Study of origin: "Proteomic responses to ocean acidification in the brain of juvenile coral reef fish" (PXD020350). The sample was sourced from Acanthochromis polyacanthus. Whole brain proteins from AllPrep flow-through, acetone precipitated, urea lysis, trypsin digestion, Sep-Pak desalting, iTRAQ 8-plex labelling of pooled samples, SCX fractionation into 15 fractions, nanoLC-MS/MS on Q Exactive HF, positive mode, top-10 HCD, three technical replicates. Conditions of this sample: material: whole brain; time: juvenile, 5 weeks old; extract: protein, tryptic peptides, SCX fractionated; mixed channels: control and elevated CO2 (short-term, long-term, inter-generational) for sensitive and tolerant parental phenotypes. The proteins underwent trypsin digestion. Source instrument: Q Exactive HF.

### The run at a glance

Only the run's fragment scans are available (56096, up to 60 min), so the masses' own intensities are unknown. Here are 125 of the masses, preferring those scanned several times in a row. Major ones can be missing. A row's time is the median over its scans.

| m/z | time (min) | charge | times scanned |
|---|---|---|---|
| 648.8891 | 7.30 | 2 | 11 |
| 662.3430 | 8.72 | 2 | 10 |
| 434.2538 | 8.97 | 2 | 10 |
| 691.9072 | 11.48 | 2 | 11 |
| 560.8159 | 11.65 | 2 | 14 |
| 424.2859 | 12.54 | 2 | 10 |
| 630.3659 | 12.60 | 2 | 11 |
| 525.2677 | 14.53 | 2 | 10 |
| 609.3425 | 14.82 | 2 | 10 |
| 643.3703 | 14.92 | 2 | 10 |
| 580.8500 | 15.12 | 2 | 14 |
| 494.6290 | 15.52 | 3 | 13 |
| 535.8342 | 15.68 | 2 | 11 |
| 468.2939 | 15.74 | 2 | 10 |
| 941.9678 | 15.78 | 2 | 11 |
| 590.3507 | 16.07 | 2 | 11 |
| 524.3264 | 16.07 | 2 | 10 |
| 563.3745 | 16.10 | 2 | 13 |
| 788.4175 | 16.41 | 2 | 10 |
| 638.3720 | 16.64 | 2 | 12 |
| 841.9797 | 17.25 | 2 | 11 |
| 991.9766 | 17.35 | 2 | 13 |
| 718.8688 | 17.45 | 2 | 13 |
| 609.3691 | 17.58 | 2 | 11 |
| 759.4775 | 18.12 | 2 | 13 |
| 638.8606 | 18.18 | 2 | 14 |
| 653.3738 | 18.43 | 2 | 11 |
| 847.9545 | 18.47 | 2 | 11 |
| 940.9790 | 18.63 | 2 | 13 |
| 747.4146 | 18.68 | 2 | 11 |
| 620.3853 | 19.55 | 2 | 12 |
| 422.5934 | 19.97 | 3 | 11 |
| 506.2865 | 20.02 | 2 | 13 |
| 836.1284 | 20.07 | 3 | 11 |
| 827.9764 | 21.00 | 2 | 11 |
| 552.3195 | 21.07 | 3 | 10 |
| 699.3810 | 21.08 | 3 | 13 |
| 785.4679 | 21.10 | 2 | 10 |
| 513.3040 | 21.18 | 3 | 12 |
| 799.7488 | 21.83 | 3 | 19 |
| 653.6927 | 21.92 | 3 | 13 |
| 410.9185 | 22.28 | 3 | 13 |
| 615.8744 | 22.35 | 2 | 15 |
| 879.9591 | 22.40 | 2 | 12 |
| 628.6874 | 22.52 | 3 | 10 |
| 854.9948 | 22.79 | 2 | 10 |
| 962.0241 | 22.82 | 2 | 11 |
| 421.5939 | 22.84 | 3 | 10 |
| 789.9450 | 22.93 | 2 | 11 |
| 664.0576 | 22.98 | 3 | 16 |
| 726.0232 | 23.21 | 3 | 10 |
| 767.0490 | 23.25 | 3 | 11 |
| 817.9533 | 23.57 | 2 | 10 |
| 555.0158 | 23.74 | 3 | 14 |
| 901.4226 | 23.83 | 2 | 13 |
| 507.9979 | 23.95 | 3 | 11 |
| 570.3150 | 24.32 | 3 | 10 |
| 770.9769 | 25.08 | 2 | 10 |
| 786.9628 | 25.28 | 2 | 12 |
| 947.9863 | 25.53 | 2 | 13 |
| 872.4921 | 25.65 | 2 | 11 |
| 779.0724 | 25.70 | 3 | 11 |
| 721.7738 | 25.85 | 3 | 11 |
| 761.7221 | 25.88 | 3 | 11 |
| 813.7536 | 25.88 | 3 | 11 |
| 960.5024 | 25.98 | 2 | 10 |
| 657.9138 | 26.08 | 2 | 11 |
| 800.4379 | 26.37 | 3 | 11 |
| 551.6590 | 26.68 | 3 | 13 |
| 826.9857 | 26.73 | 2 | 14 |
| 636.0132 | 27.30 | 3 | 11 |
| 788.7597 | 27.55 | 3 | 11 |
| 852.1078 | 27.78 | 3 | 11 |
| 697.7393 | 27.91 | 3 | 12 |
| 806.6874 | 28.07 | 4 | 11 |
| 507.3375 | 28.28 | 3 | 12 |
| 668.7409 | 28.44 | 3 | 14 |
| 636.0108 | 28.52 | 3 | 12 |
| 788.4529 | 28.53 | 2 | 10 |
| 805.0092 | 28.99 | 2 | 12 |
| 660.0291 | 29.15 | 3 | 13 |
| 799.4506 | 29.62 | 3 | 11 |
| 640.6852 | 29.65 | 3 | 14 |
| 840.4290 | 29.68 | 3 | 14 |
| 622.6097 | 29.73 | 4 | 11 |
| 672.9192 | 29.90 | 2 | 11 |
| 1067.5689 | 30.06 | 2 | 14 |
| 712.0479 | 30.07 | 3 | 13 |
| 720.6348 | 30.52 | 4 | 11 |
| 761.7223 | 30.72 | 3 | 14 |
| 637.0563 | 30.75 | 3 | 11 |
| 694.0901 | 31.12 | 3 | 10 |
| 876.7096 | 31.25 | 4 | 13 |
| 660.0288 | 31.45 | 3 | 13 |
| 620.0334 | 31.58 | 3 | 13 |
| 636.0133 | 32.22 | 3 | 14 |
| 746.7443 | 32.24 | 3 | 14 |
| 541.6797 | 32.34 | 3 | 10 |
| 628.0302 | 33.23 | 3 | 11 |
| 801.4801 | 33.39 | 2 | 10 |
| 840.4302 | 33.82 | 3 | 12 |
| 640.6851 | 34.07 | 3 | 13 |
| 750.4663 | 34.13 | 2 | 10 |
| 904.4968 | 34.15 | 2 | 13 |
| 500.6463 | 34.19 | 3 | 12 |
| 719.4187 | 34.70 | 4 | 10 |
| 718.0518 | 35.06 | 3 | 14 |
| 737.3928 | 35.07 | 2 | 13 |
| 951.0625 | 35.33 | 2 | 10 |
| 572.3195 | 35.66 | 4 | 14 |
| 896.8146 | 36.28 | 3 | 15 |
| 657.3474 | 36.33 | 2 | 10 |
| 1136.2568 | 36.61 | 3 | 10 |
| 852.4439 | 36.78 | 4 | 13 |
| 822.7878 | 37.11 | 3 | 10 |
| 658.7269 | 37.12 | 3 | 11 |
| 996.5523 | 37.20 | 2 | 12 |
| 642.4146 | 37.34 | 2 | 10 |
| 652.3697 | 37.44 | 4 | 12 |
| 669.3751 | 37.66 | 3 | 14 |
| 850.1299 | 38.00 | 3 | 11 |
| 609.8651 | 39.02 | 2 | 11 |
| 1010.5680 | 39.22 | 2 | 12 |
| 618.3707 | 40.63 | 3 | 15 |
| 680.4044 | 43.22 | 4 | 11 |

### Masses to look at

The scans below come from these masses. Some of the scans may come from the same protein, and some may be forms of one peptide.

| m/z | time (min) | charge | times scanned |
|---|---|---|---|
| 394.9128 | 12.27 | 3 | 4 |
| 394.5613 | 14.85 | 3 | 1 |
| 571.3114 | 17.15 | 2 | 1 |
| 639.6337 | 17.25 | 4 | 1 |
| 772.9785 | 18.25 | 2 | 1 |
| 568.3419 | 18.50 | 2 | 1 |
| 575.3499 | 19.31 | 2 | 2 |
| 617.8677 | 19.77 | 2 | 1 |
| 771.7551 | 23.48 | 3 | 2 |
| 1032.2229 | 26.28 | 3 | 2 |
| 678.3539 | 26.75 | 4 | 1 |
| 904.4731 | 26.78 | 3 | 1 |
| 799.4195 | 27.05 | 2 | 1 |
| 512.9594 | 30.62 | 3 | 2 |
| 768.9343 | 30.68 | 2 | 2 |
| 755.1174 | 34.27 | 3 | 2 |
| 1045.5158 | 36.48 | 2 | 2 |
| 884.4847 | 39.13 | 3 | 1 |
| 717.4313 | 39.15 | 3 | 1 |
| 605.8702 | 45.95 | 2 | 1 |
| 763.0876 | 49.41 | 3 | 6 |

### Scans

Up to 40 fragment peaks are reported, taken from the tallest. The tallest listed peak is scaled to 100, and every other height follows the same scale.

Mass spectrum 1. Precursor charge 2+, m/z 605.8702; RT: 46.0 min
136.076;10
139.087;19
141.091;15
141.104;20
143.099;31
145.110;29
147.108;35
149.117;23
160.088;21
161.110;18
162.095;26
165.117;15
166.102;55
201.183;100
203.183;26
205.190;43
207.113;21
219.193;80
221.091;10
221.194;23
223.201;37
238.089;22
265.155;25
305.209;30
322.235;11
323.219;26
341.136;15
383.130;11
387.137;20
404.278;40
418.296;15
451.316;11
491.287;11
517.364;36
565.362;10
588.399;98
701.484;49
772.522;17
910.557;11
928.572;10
Candidate peptides: {"(+304.21)-VLAIASSFV": 0.99}
Protein: Large ribosomal subunit protein uL14m (A0A3Q1EC59)
Fragment ions: 265.16 y2 | 305.21 intact tag | 404.28 b1 | 517.36 b2 | 588.40 b3 | 701.48 b4 | 772.52 b5 | 928.57 b7-H2O

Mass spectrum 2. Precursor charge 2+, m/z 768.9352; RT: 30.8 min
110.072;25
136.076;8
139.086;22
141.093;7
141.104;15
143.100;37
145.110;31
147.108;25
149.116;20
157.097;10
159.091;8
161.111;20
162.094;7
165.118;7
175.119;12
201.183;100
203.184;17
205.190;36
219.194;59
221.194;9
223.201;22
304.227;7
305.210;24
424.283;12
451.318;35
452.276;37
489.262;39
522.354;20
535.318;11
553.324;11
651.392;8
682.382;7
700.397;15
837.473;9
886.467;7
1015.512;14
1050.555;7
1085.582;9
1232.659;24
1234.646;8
Candidate peptides: {"(+304.21)-FTFWEAK(+304.21)": 0.99}
Protein: Brevican (A0A3Q1FNC1)
Fragment ions: 159.09 immonium W | 305.21 intact tag | 424.28 a1 | 451.32 y1 | 452.28 b1 | 522.35 y2 | 535.32 b2-H2O | 553.32 b2 | 651.39 y3 | 682.38 b3-H2O | 700.40 b3 | 837.47 y4 | 886.47 b4 | 1015.51 b5 | 1085.58 y6

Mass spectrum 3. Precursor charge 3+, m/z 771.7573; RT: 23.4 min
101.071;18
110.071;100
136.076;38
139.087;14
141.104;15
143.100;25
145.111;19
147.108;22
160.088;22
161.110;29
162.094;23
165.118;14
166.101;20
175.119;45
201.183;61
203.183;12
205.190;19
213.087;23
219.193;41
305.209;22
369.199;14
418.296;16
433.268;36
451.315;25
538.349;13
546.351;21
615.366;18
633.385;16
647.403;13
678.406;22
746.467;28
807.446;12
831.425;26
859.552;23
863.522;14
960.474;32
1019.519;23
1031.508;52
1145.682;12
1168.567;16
Candidate peptides: {"(+304.21)-QLSLLQASHAESEQALQR": 0.90}
Protein: Ribosome binding protein 1a (A0A3Q1EB97)
Fragment ions: 101.07 immonium Q | 110.07 immonium H | 175.12 y1 | 305.21 intact tag | 433.27 b1 | 546.35 b2 | 615.37 y5 | 633.39 b3 | 746.47 b4 | 831.43 y7 | 859.55 b5 | 960.47 y8 | 1031.51 y9 | 1145.68 b8 | 1168.57 y10

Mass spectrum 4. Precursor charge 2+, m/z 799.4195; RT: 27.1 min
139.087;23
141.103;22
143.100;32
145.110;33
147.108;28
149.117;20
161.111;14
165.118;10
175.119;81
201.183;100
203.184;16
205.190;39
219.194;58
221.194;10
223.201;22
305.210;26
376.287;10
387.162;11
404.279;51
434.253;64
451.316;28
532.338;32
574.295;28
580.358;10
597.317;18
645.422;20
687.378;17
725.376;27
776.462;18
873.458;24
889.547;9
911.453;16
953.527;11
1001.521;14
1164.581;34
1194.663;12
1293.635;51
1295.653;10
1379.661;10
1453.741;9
Candidate peptides: {"(+304.21)-EYQWIGLNDR": 0.99}
Protein: Brevican (A0A3Q1FNC1)
Fragment ions: 175.12 y1 | 305.21 intact tag | 387.16 y3-NH3 | 434.25 b1 | 574.30 y5 | 597.32 b2 | 687.38 y6 | 725.38 b3 | 873.46 y7 | 911.45 b4 | 1001.52 y8 | 1164.58 y9

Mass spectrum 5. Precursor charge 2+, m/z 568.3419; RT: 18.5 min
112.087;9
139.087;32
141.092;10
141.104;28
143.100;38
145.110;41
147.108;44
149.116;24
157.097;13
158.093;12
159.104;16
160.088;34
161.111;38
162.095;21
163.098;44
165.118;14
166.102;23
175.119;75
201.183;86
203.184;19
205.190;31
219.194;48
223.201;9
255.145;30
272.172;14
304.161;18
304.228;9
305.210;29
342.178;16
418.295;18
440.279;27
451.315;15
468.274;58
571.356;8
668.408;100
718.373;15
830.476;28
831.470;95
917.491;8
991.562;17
Candidate peptides: {"(+304.21)-YPIVSPR": 0.95}
Protein: a variant or close relative of Brevican (A0A3Q1FNC1)
Fragment ions: 112.09 immonium R-NH3 | 158.09 y1-NH3 | 175.12 y1 | 255.15 y2-NH3 | 272.17 y2 | 305.21 intact tag | 342.18 y3-NH3 | 440.28 a1 | 468.27 b1 | 571.36 y5 | 668.41 y6

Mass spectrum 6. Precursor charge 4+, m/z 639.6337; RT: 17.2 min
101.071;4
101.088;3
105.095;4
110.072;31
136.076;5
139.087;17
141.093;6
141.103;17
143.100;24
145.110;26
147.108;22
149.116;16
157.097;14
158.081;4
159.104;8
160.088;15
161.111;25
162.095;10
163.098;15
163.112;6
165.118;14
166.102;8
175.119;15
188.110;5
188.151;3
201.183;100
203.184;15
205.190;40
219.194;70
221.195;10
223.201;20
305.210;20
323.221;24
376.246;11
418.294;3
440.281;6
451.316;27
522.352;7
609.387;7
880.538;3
Candidate peptides: no peptide assigned

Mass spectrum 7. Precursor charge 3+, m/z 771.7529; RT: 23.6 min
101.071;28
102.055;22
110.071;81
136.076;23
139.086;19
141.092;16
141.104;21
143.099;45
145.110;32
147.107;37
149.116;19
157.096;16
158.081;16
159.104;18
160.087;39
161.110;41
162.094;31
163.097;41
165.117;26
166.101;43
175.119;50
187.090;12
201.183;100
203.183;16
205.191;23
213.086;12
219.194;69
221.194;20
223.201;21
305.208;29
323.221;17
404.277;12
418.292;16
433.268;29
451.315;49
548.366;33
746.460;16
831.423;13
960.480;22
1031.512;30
Same precursor as scan 3 and at about the same time. Shared peaks include that scan's b1, b4, y1, y7, y8 and y9.
Candidate peptides: {"(+304.21)-QLSLLQASHAESEQALQR": 0.90}
Protein: Ribosome binding protein 1a (A0A3Q1EB97)
Fragment ions: 101.07 immonium Q | 102.06 immonium E | 110.07 immonium H | 175.12 y1 | 433.27 b1 | 746.46 b4 | 831.42 y7 | 960.48 y8 | 1031.51 y9

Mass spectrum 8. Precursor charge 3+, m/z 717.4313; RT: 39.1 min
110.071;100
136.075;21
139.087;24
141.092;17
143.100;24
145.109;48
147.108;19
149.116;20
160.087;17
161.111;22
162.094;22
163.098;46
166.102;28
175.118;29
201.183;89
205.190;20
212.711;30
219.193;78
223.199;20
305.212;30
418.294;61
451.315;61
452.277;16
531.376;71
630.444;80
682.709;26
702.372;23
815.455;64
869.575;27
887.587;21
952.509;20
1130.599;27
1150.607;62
Candidate peptides: {"(+304.21)-LLVLSGIPTHLEEAVVR": 0.99}
Protein: HECT domain E3 ubiquitin protein ligase 4 (HECTD4, A0A3Q1GA27)
Fragment ions: 110.07 immonium H | 175.12 y1 | 305.21 intact tag | 418.29 b1 | 531.38 b2 | 630.44 b3 | 702.37 y6 | 815.46 y7 | 869.58 b6-H2O | 887.59 b6 | 952.51 y8 | 1150.61 y10

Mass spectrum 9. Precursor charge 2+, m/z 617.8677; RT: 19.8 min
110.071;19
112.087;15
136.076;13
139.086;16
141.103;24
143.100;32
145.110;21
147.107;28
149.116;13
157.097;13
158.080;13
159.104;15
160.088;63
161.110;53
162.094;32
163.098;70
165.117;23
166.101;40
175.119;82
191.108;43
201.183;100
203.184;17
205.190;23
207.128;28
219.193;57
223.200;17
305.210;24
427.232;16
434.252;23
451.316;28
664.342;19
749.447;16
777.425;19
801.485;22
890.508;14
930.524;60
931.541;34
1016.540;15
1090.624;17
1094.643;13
Candidate peptides: {"(+304.21)-ETEILVAR": 0.99}
Protein: Brevican (A0A3Q1FNC1)
Fragment ions: 112.09 immonium R-NH3 | 175.12 y1 | 305.21 intact tag | 434.25 b1 | 664.34 b3 | 777.43 b4 | 801.49 y7 | 890.51 b5

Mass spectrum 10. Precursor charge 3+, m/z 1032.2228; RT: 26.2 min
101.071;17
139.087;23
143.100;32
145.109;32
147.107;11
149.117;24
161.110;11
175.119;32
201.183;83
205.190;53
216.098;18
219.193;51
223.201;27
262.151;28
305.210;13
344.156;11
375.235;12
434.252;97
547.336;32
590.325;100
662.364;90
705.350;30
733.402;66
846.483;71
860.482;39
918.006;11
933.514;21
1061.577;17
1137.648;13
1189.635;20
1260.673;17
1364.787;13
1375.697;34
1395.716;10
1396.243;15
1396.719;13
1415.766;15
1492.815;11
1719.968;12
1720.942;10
Candidate peptides: no peptide assigned

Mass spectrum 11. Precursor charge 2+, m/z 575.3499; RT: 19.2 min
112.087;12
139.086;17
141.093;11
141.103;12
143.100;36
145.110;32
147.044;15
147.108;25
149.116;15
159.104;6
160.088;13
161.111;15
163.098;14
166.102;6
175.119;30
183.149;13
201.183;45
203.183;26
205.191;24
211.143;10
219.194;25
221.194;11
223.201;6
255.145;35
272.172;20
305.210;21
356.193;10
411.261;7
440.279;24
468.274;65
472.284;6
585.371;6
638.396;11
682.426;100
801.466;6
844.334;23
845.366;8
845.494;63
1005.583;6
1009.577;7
Candidate peptides: {"(+304.21)-YPIVTPR": 0.98}
Protein: Brevican (A0A3Q1FNC1)
Fragment ions: 112.09 immonium R-NH3 | 175.12 y1 | 255.15 y2-NH3 | 272.17 y2 | 305.21 intact tag | 356.19 y3-NH3 | 411.26 internal-PIVT | 440.28 a1 | 468.27 b1 | 472.28 y4 | 585.37 y5 | 682.43 y6

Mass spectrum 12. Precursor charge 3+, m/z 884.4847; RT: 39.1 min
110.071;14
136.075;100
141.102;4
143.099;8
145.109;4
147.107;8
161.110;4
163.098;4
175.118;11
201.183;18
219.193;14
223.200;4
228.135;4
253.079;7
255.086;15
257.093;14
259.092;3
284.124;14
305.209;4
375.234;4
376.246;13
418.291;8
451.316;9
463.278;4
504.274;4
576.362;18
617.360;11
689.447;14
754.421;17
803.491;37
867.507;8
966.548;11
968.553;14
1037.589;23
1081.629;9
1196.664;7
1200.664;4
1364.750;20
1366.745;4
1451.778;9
Candidate peptides: {"(+304.21)-ASLLNYAYSPADLTLHLESLR": 0.99}
Protein: Brevican (A0A3Q1FNC1)
Fragment ions: 110.07 immonium H | 136.08 immonium Y | 175.12 y1 | 228.14 internal-LN | 284.12 internal-PAD | 305.21 intact tag | 375.23 y3 | 376.25 b1 | 463.28 b2 | 504.27 y4 | 576.36 b3 | 617.36 y5 | 689.45 b4 | 754.42 y6 | 803.49 b5 | 867.51 y7 | 966.55 b6 | 968.55 y8 | 1037.59 b7 | 1081.63 y9 | 1196.66 y10 | 1200.66 b8 | 1364.75 y12 | 1366.75 b10-H2O | 1451.78 y13

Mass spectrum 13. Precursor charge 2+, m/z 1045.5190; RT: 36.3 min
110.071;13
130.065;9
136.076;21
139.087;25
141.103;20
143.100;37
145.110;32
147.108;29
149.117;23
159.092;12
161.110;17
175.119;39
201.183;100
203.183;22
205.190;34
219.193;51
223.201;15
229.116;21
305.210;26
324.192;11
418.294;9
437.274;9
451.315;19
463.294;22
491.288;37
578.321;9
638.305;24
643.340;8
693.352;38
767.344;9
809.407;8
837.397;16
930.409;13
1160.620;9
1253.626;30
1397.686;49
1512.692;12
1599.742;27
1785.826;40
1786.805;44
Candidate peptides: {"(+304.21)-WSDGSPLLYENWYR": 0.99}
Protein: Brevican (A0A3Q1FNC1)
Fragment ions: 136.08 immonium Y | 159.09 immonium W | 175.12 y1 | 305.21 intact tag | 463.29 a1 | 491.29 b1 | 578.32 b2 | 638.31 y4 | 693.35 b3 | 767.34 y5 | 809.41 a5 | 837.40 b5 | 930.41 y6 | 1160.62 b8 | 1253.63 y9 | 1397.69 y11 | 1512.69 y12 | 1599.74 y13

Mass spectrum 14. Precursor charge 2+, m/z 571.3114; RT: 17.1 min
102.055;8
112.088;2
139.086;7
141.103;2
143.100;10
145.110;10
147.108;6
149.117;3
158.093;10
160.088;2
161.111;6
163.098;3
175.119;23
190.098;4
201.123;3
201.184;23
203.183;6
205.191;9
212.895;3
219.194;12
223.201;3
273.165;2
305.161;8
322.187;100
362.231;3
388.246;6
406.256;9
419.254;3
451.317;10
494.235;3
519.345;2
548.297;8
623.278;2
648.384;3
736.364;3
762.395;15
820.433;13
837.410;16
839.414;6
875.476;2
Candidate peptides: {"(+304.21)-TIEGDFR": 0.99}
Protein: Brevican (A0A3Q1FNC1)
Fragment ions: 102.06 immonium E | 112.09 immonium R-NH3 | 158.09 y1-NH3 | 175.12 y1 | 305.16 y2-NH3 | 322.19 y2 | 406.26 b1 | 494.24 y4 | 519.35 b2 | 623.28 y5 | 648.38 b3 | 736.36 y6 | 820.43 b5

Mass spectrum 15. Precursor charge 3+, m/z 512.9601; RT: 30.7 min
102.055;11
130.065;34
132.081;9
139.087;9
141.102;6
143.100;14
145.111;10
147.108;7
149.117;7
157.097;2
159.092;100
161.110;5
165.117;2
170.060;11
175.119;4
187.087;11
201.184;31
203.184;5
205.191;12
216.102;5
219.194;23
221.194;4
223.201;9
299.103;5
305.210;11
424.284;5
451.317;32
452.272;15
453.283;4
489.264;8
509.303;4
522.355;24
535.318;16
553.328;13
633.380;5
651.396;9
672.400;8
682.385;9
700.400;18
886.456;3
The same neutral mass as scan 2, at another charge and at about the same time. Recurring here: that scan's b2, b3, y1, y2 and y3.
Candidate peptides: {"(+304.21)-FTFWEAK(+304.21)": 0.99}
Protein: Brevican (A0A3Q1FNC1)
Fragment ions: 102.06 immonium E | 159.09 immonium W | 305.21 intact tag | 424.28 a1 | 451.32 y1 | 522.36 y2 | 535.32 b2-H2O | 553.33 b2 | 633.38 y3-H2O | 651.40 y3 | 672.40 a3 | 682.39 b3-H2O | 700.40 b3

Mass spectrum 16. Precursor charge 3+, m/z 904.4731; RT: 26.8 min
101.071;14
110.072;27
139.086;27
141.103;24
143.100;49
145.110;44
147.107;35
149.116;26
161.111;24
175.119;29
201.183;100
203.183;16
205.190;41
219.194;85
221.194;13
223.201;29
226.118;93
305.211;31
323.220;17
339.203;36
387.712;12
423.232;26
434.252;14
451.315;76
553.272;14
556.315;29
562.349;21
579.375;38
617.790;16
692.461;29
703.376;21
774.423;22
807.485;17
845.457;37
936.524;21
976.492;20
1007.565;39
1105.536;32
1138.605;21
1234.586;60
Candidate peptides: {"(+304.21)-GGHFAAMEEPQLMAEDIQK(+304.21) with an M+1 precursor": 0.90}
Protein: Epoxide hydrolase (A0A3Q1EJ47)
Fragment ions: 101.07 immonium Q | 110.07 immonium H | 226.12 internal-PQ | 305.21 intact tag | 339.20 internal-PQL | 387.71 b5++ | 423.23 b6++ | 451.32 y1 | 553.27 b8++ | 556.32 b3 | 562.35 y2-NH3 | 579.38 y2 | 617.79 b9++ | 692.46 y3 | 703.38 b4 | 774.42 b5 | 807.49 y4 | 845.46 b6 | 936.52 y5 | 976.49 b7 | 1007.57 y6 | 1105.54 b8 | 1138.61 y7 | 1234.59 b9

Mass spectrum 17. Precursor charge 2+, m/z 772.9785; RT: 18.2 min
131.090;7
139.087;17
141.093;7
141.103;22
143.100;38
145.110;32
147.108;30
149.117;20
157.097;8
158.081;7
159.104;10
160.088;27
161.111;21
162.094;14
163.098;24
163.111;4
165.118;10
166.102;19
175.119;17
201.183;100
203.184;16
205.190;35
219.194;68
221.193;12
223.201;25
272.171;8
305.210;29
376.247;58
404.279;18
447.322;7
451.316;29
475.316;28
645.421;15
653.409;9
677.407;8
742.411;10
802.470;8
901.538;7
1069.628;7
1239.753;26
Candidate peptides: {"(+304.21)-AVTTTLTTK(+304.21) with an M+1 precursor": 0.99}
Protein: UDP-glucose ceramide glucosyltransferase-like 1 (A0A3Q1FQ12)
Fragment ions: 305.21 intact tag | 376.25 b1 | 447.32 a2 | 451.32 y1 | 475.32 b2 | 653.41 y3 | 677.41 b4 | 1069.63 y7

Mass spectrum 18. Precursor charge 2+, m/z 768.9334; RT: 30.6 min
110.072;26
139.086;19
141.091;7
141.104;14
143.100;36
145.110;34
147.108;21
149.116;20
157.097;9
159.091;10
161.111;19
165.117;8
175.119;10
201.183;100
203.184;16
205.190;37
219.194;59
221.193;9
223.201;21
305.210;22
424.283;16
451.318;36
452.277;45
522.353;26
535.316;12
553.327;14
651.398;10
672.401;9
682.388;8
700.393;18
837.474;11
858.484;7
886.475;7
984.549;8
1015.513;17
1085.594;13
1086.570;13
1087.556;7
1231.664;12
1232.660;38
The same precursor as scan 2 and at about the same time. The peaks in common include that scan's b3, b4, b5, y1, y2, y3, y4 and y6.
Candidate peptides: {"(+304.21)-FTFWEAK(+304.21)": 0.99}
Protein: Brevican (A0A3Q1FNC1)
Fragment ions: 159.09 immonium W | 305.21 intact tag | 424.28 a1 | 451.32 y1 | 452.28 b1 | 522.35 y2 | 535.32 b2-H2O | 553.33 b2 | 651.40 y3 | 672.40 a3 | 682.39 b3-H2O | 700.39 b3 | 837.47 y4 | 858.48 a4 | 886.48 b4 | 984.55 y5 | 1015.51 b5 | 1085.59 y6 | 1086.57 b6

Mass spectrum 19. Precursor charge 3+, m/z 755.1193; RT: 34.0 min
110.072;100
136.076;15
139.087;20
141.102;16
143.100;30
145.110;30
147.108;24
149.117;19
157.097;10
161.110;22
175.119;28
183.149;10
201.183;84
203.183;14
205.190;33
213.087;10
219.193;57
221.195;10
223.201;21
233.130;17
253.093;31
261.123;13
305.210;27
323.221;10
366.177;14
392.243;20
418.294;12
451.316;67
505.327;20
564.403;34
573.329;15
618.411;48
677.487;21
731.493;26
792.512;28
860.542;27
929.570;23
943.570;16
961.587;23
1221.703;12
Candidate peptides: {"(+304.21)-SLLIETPYIHDILK(+304.21)": 0.99}
Protein: UDP-glucose ceramide glucosyltransferase-like 1 (A0A3Q1FQ12)
Fragment ions: 110.07 immonium H | 136.08 immonium Y | 233.13 internal-PY-CO | 253.09 internal-HD | 261.12 internal-PY | 305.21 intact tag | 366.18 internal-IHD | 392.24 b1 | 451.32 y1 | 505.33 b2 | 564.40 y2 | 618.41 b3 | 677.49 y3 | 731.49 b4 | 792.51 y4 | 860.54 b5 | 929.57 y5 | 943.57 b6-H2O | 961.59 b6 | 1221.70 b8

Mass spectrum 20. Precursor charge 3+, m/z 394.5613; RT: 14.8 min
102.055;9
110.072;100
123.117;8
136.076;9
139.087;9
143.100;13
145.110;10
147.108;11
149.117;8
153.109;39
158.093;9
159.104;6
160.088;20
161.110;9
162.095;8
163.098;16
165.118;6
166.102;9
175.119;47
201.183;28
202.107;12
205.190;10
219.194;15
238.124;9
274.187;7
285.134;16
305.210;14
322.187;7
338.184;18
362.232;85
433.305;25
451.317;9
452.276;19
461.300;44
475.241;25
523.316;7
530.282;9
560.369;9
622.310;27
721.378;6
Candidate peptides: {"(+304.21)-GVVFHYR": 0.99}
Protein: Brevican (A0A3Q1FNC1)
Fragment ions: 110.07 immonium H | 136.08 immonium Y | 158.09 y1-NH3 | 175.12 y1 | 238.12 y3++ | 285.13 internal-FH | 305.21 intact tag | 338.18 y2 | 362.23 b1 | 433.31 a2 | 461.30 b2 | 475.24 y3 | 560.37 b3 | 622.31 y4 | 721.38 y5

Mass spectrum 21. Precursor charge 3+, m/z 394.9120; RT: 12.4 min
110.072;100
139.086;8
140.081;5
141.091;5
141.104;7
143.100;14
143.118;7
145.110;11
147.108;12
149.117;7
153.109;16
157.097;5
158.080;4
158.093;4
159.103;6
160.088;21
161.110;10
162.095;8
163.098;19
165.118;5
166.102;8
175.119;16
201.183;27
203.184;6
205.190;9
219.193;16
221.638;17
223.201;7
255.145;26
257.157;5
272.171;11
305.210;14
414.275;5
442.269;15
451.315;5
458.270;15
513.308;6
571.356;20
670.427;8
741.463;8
Candidate peptides: {"(+304.21)-HAVLSVPR": 0.99}
Protein: Brevican (A0A3Q1FNC1)
Fragment ions: 110.07 immonium H | 158.09 y1-NH3 | 175.12 y1 | 221.64 b1++ | 255.15 y2-NH3 | 257.16 b2++ | 272.17 y2 | 305.21 intact tag | 414.28 a1 | 442.27 b1 | 458.27 y4 | 513.31 b2 | 571.36 y5 | 670.43 y6 | 741.46 y7

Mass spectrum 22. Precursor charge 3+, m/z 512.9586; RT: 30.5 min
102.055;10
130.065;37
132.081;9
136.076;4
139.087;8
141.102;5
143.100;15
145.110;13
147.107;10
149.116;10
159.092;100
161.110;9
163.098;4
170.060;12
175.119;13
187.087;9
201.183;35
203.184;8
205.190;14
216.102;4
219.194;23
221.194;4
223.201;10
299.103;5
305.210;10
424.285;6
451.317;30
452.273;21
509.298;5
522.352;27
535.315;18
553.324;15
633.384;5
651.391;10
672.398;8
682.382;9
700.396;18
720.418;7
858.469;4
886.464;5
Same neutral mass as scan 18, in a different charge state and at about the same time. Recurring here: that scan's b1, b2, b3, b4, y1, y2 and y3.
Candidate peptides: {"(+304.21)-FTFWEAK(+304.21)": 0.99}
Protein: Brevican (A0A3Q1FNC1)
Fragment ions: 102.06 immonium E | 159.09 immonium W | 305.21 intact tag | 424.29 a1 | 451.32 y1 | 452.27 b1 | 522.35 y2 | 535.32 b2-H2O | 553.32 b2 | 633.38 y3-H2O | 651.39 y3 | 672.40 a3 | 682.38 b3-H2O | 700.40 b3 | 858.47 a4 | 886.46 b4

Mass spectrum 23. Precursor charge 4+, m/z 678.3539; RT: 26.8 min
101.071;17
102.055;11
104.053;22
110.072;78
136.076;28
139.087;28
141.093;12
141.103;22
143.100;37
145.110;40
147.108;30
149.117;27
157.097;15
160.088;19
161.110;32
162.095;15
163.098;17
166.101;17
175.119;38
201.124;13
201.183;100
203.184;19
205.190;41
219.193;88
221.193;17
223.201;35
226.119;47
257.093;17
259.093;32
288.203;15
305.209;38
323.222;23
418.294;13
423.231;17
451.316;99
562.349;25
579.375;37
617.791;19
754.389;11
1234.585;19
Candidate peptides: {"(+304.21)-GGHFAAMEEPQLMAEDIQK(+304.21)": 0.60}
Protein: Epoxide hydrolase (A0A3Q1EJ47), if the peptide is right
Fragment ions: 101.07 immonium Q | 102.06 immonium E | 104.05 immonium M | 110.07 immonium H | 305.21 intact tag | 423.23 b6++ | 451.32 y1 | 562.35 y2-NH3 | 579.38 y2 | 617.79 b9++ | 1234.59 b9

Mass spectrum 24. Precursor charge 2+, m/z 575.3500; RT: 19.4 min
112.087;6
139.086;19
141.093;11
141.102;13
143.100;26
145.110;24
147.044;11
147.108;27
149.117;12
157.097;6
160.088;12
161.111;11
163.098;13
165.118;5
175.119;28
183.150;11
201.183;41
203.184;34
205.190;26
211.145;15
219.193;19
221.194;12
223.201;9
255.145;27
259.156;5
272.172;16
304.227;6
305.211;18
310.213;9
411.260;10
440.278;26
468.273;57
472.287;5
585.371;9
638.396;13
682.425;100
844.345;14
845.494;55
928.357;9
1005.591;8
Same precursor as scan 11 and at about the same time. Shared peaks include scan 11's b1, y1, y2, y4, y5 and y6.
Candidate peptides: {"(+304.21)-YPIVTPR": 0.85, "(+304.21)-YPITVPR": 0.15}
More than one peptide fits the precursor and some of the fragments.
Protein: Brevican (A0A3Q1FNC1)
Fragment ions (top candidate): 112.09 immonium R-NH3 | 175.12 y1 | 255.15 y2-NH3 | 272.17 y2 | 305.21 intact tag | 310.21 internal-PIV | 411.26 internal-PIVT | 440.28 a1 | 468.27 b1 | 472.29 y4 | 585.37 y5 | 682.43 y6

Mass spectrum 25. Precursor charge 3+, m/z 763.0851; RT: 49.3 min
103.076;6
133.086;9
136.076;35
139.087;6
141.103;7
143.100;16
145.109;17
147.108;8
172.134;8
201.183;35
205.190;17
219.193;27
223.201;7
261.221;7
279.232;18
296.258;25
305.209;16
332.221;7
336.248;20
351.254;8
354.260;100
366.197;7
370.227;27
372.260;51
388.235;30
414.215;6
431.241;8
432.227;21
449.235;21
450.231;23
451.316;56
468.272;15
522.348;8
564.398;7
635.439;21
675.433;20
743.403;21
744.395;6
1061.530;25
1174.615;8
Candidate peptides: not identified

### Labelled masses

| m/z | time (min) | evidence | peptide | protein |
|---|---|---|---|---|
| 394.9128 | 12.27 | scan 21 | (+304.21)-HAVLSVPR | Brevican (A0A3Q1FNC1) |
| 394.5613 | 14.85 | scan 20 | (+304.21)-GVVFHYR | Brevican (A0A3Q1FNC1) |
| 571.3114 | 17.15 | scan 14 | (+304.21)-TIEGDFR | Brevican (A0A3Q1FNC1) |
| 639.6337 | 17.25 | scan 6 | no label | - |
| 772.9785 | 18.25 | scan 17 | (+304.21)-AVTTTLTTK(+304.21) with an M+1 precursor | UDP-glucose ceramide glucosyltransferase-like 1 (A0A3Q1FQ12) |
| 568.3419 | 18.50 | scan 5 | (+304.21)-YPIVSPR | a variant or close relative of Brevican (A0A3Q1FNC1) |
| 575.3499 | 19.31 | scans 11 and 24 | (+304.21)-YPIVTPR | Brevican (A0A3Q1FNC1) |
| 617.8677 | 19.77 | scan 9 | (+304.21)-ETEILVAR | Brevican (A0A3Q1FNC1) |
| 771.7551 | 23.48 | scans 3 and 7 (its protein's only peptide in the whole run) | (+304.21)-QLSLLQASHAESEQALQR | Ribosome binding protein 1a (A0A3Q1EB97) (rests on one peptide) |
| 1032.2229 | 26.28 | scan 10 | no label | - |
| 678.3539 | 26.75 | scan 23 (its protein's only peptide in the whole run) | (+304.21)-GGHFAAMEEPQLMAEDIQK(+304.21) (uncertain) | Epoxide hydrolase (A0A3Q1EJ47), if the peptide is right (rests on one peptide) |
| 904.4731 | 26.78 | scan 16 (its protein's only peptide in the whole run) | (+304.21)-GGHFAAMEEPQLMAEDIQK(+304.21) with an M+1 precursor | Epoxide hydrolase (A0A3Q1EJ47) (rests on one peptide) |
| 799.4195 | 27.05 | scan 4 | (+304.21)-EYQWIGLNDR | Brevican (A0A3Q1FNC1) |
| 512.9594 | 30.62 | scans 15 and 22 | (+304.21)-FTFWEAK(+304.21) | Brevican (A0A3Q1FNC1) |
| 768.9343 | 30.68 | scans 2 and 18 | (+304.21)-FTFWEAK(+304.21) | Brevican (A0A3Q1FNC1) |
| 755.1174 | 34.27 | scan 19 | (+304.21)-SLLIETPYIHDILK(+304.21) | UDP-glucose ceramide glucosyltransferase-like 1 (A0A3Q1FQ12) |
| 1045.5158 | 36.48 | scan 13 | (+304.21)-WSDGSPLLYENWYR | Brevican (A0A3Q1FNC1) |
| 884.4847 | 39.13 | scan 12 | (+304.21)-ASLLNYAYSPADLTLHLESLR | Brevican (A0A3Q1FNC1) |
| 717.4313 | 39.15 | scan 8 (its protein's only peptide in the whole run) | (+304.21)-LLVLSGIPTHLEEAVVR | HECTD4 (rests on one peptide) |
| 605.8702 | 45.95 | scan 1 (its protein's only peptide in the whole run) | (+304.21)-VLAIASSFV | Large ribosomal subunit protein uL14m (A0A3Q1EC59) (rests on one peptide) |
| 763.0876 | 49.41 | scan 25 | no label | - |

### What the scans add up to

- Scans 2, 4, 5, 9, 11, 12, 13, 14, 15, 18, 20, 21, 22 and 24: 10 peptides of Brevican (A0A3Q1FNC1) or of its close relatives.
- Scans 17 and 19: 2 peptides of UDP-glucose ceramide glucosyltransferase-like 1 (A0A3Q1FQ12). These scans cover residues 23-31 and 395-408 of its 1520 residues.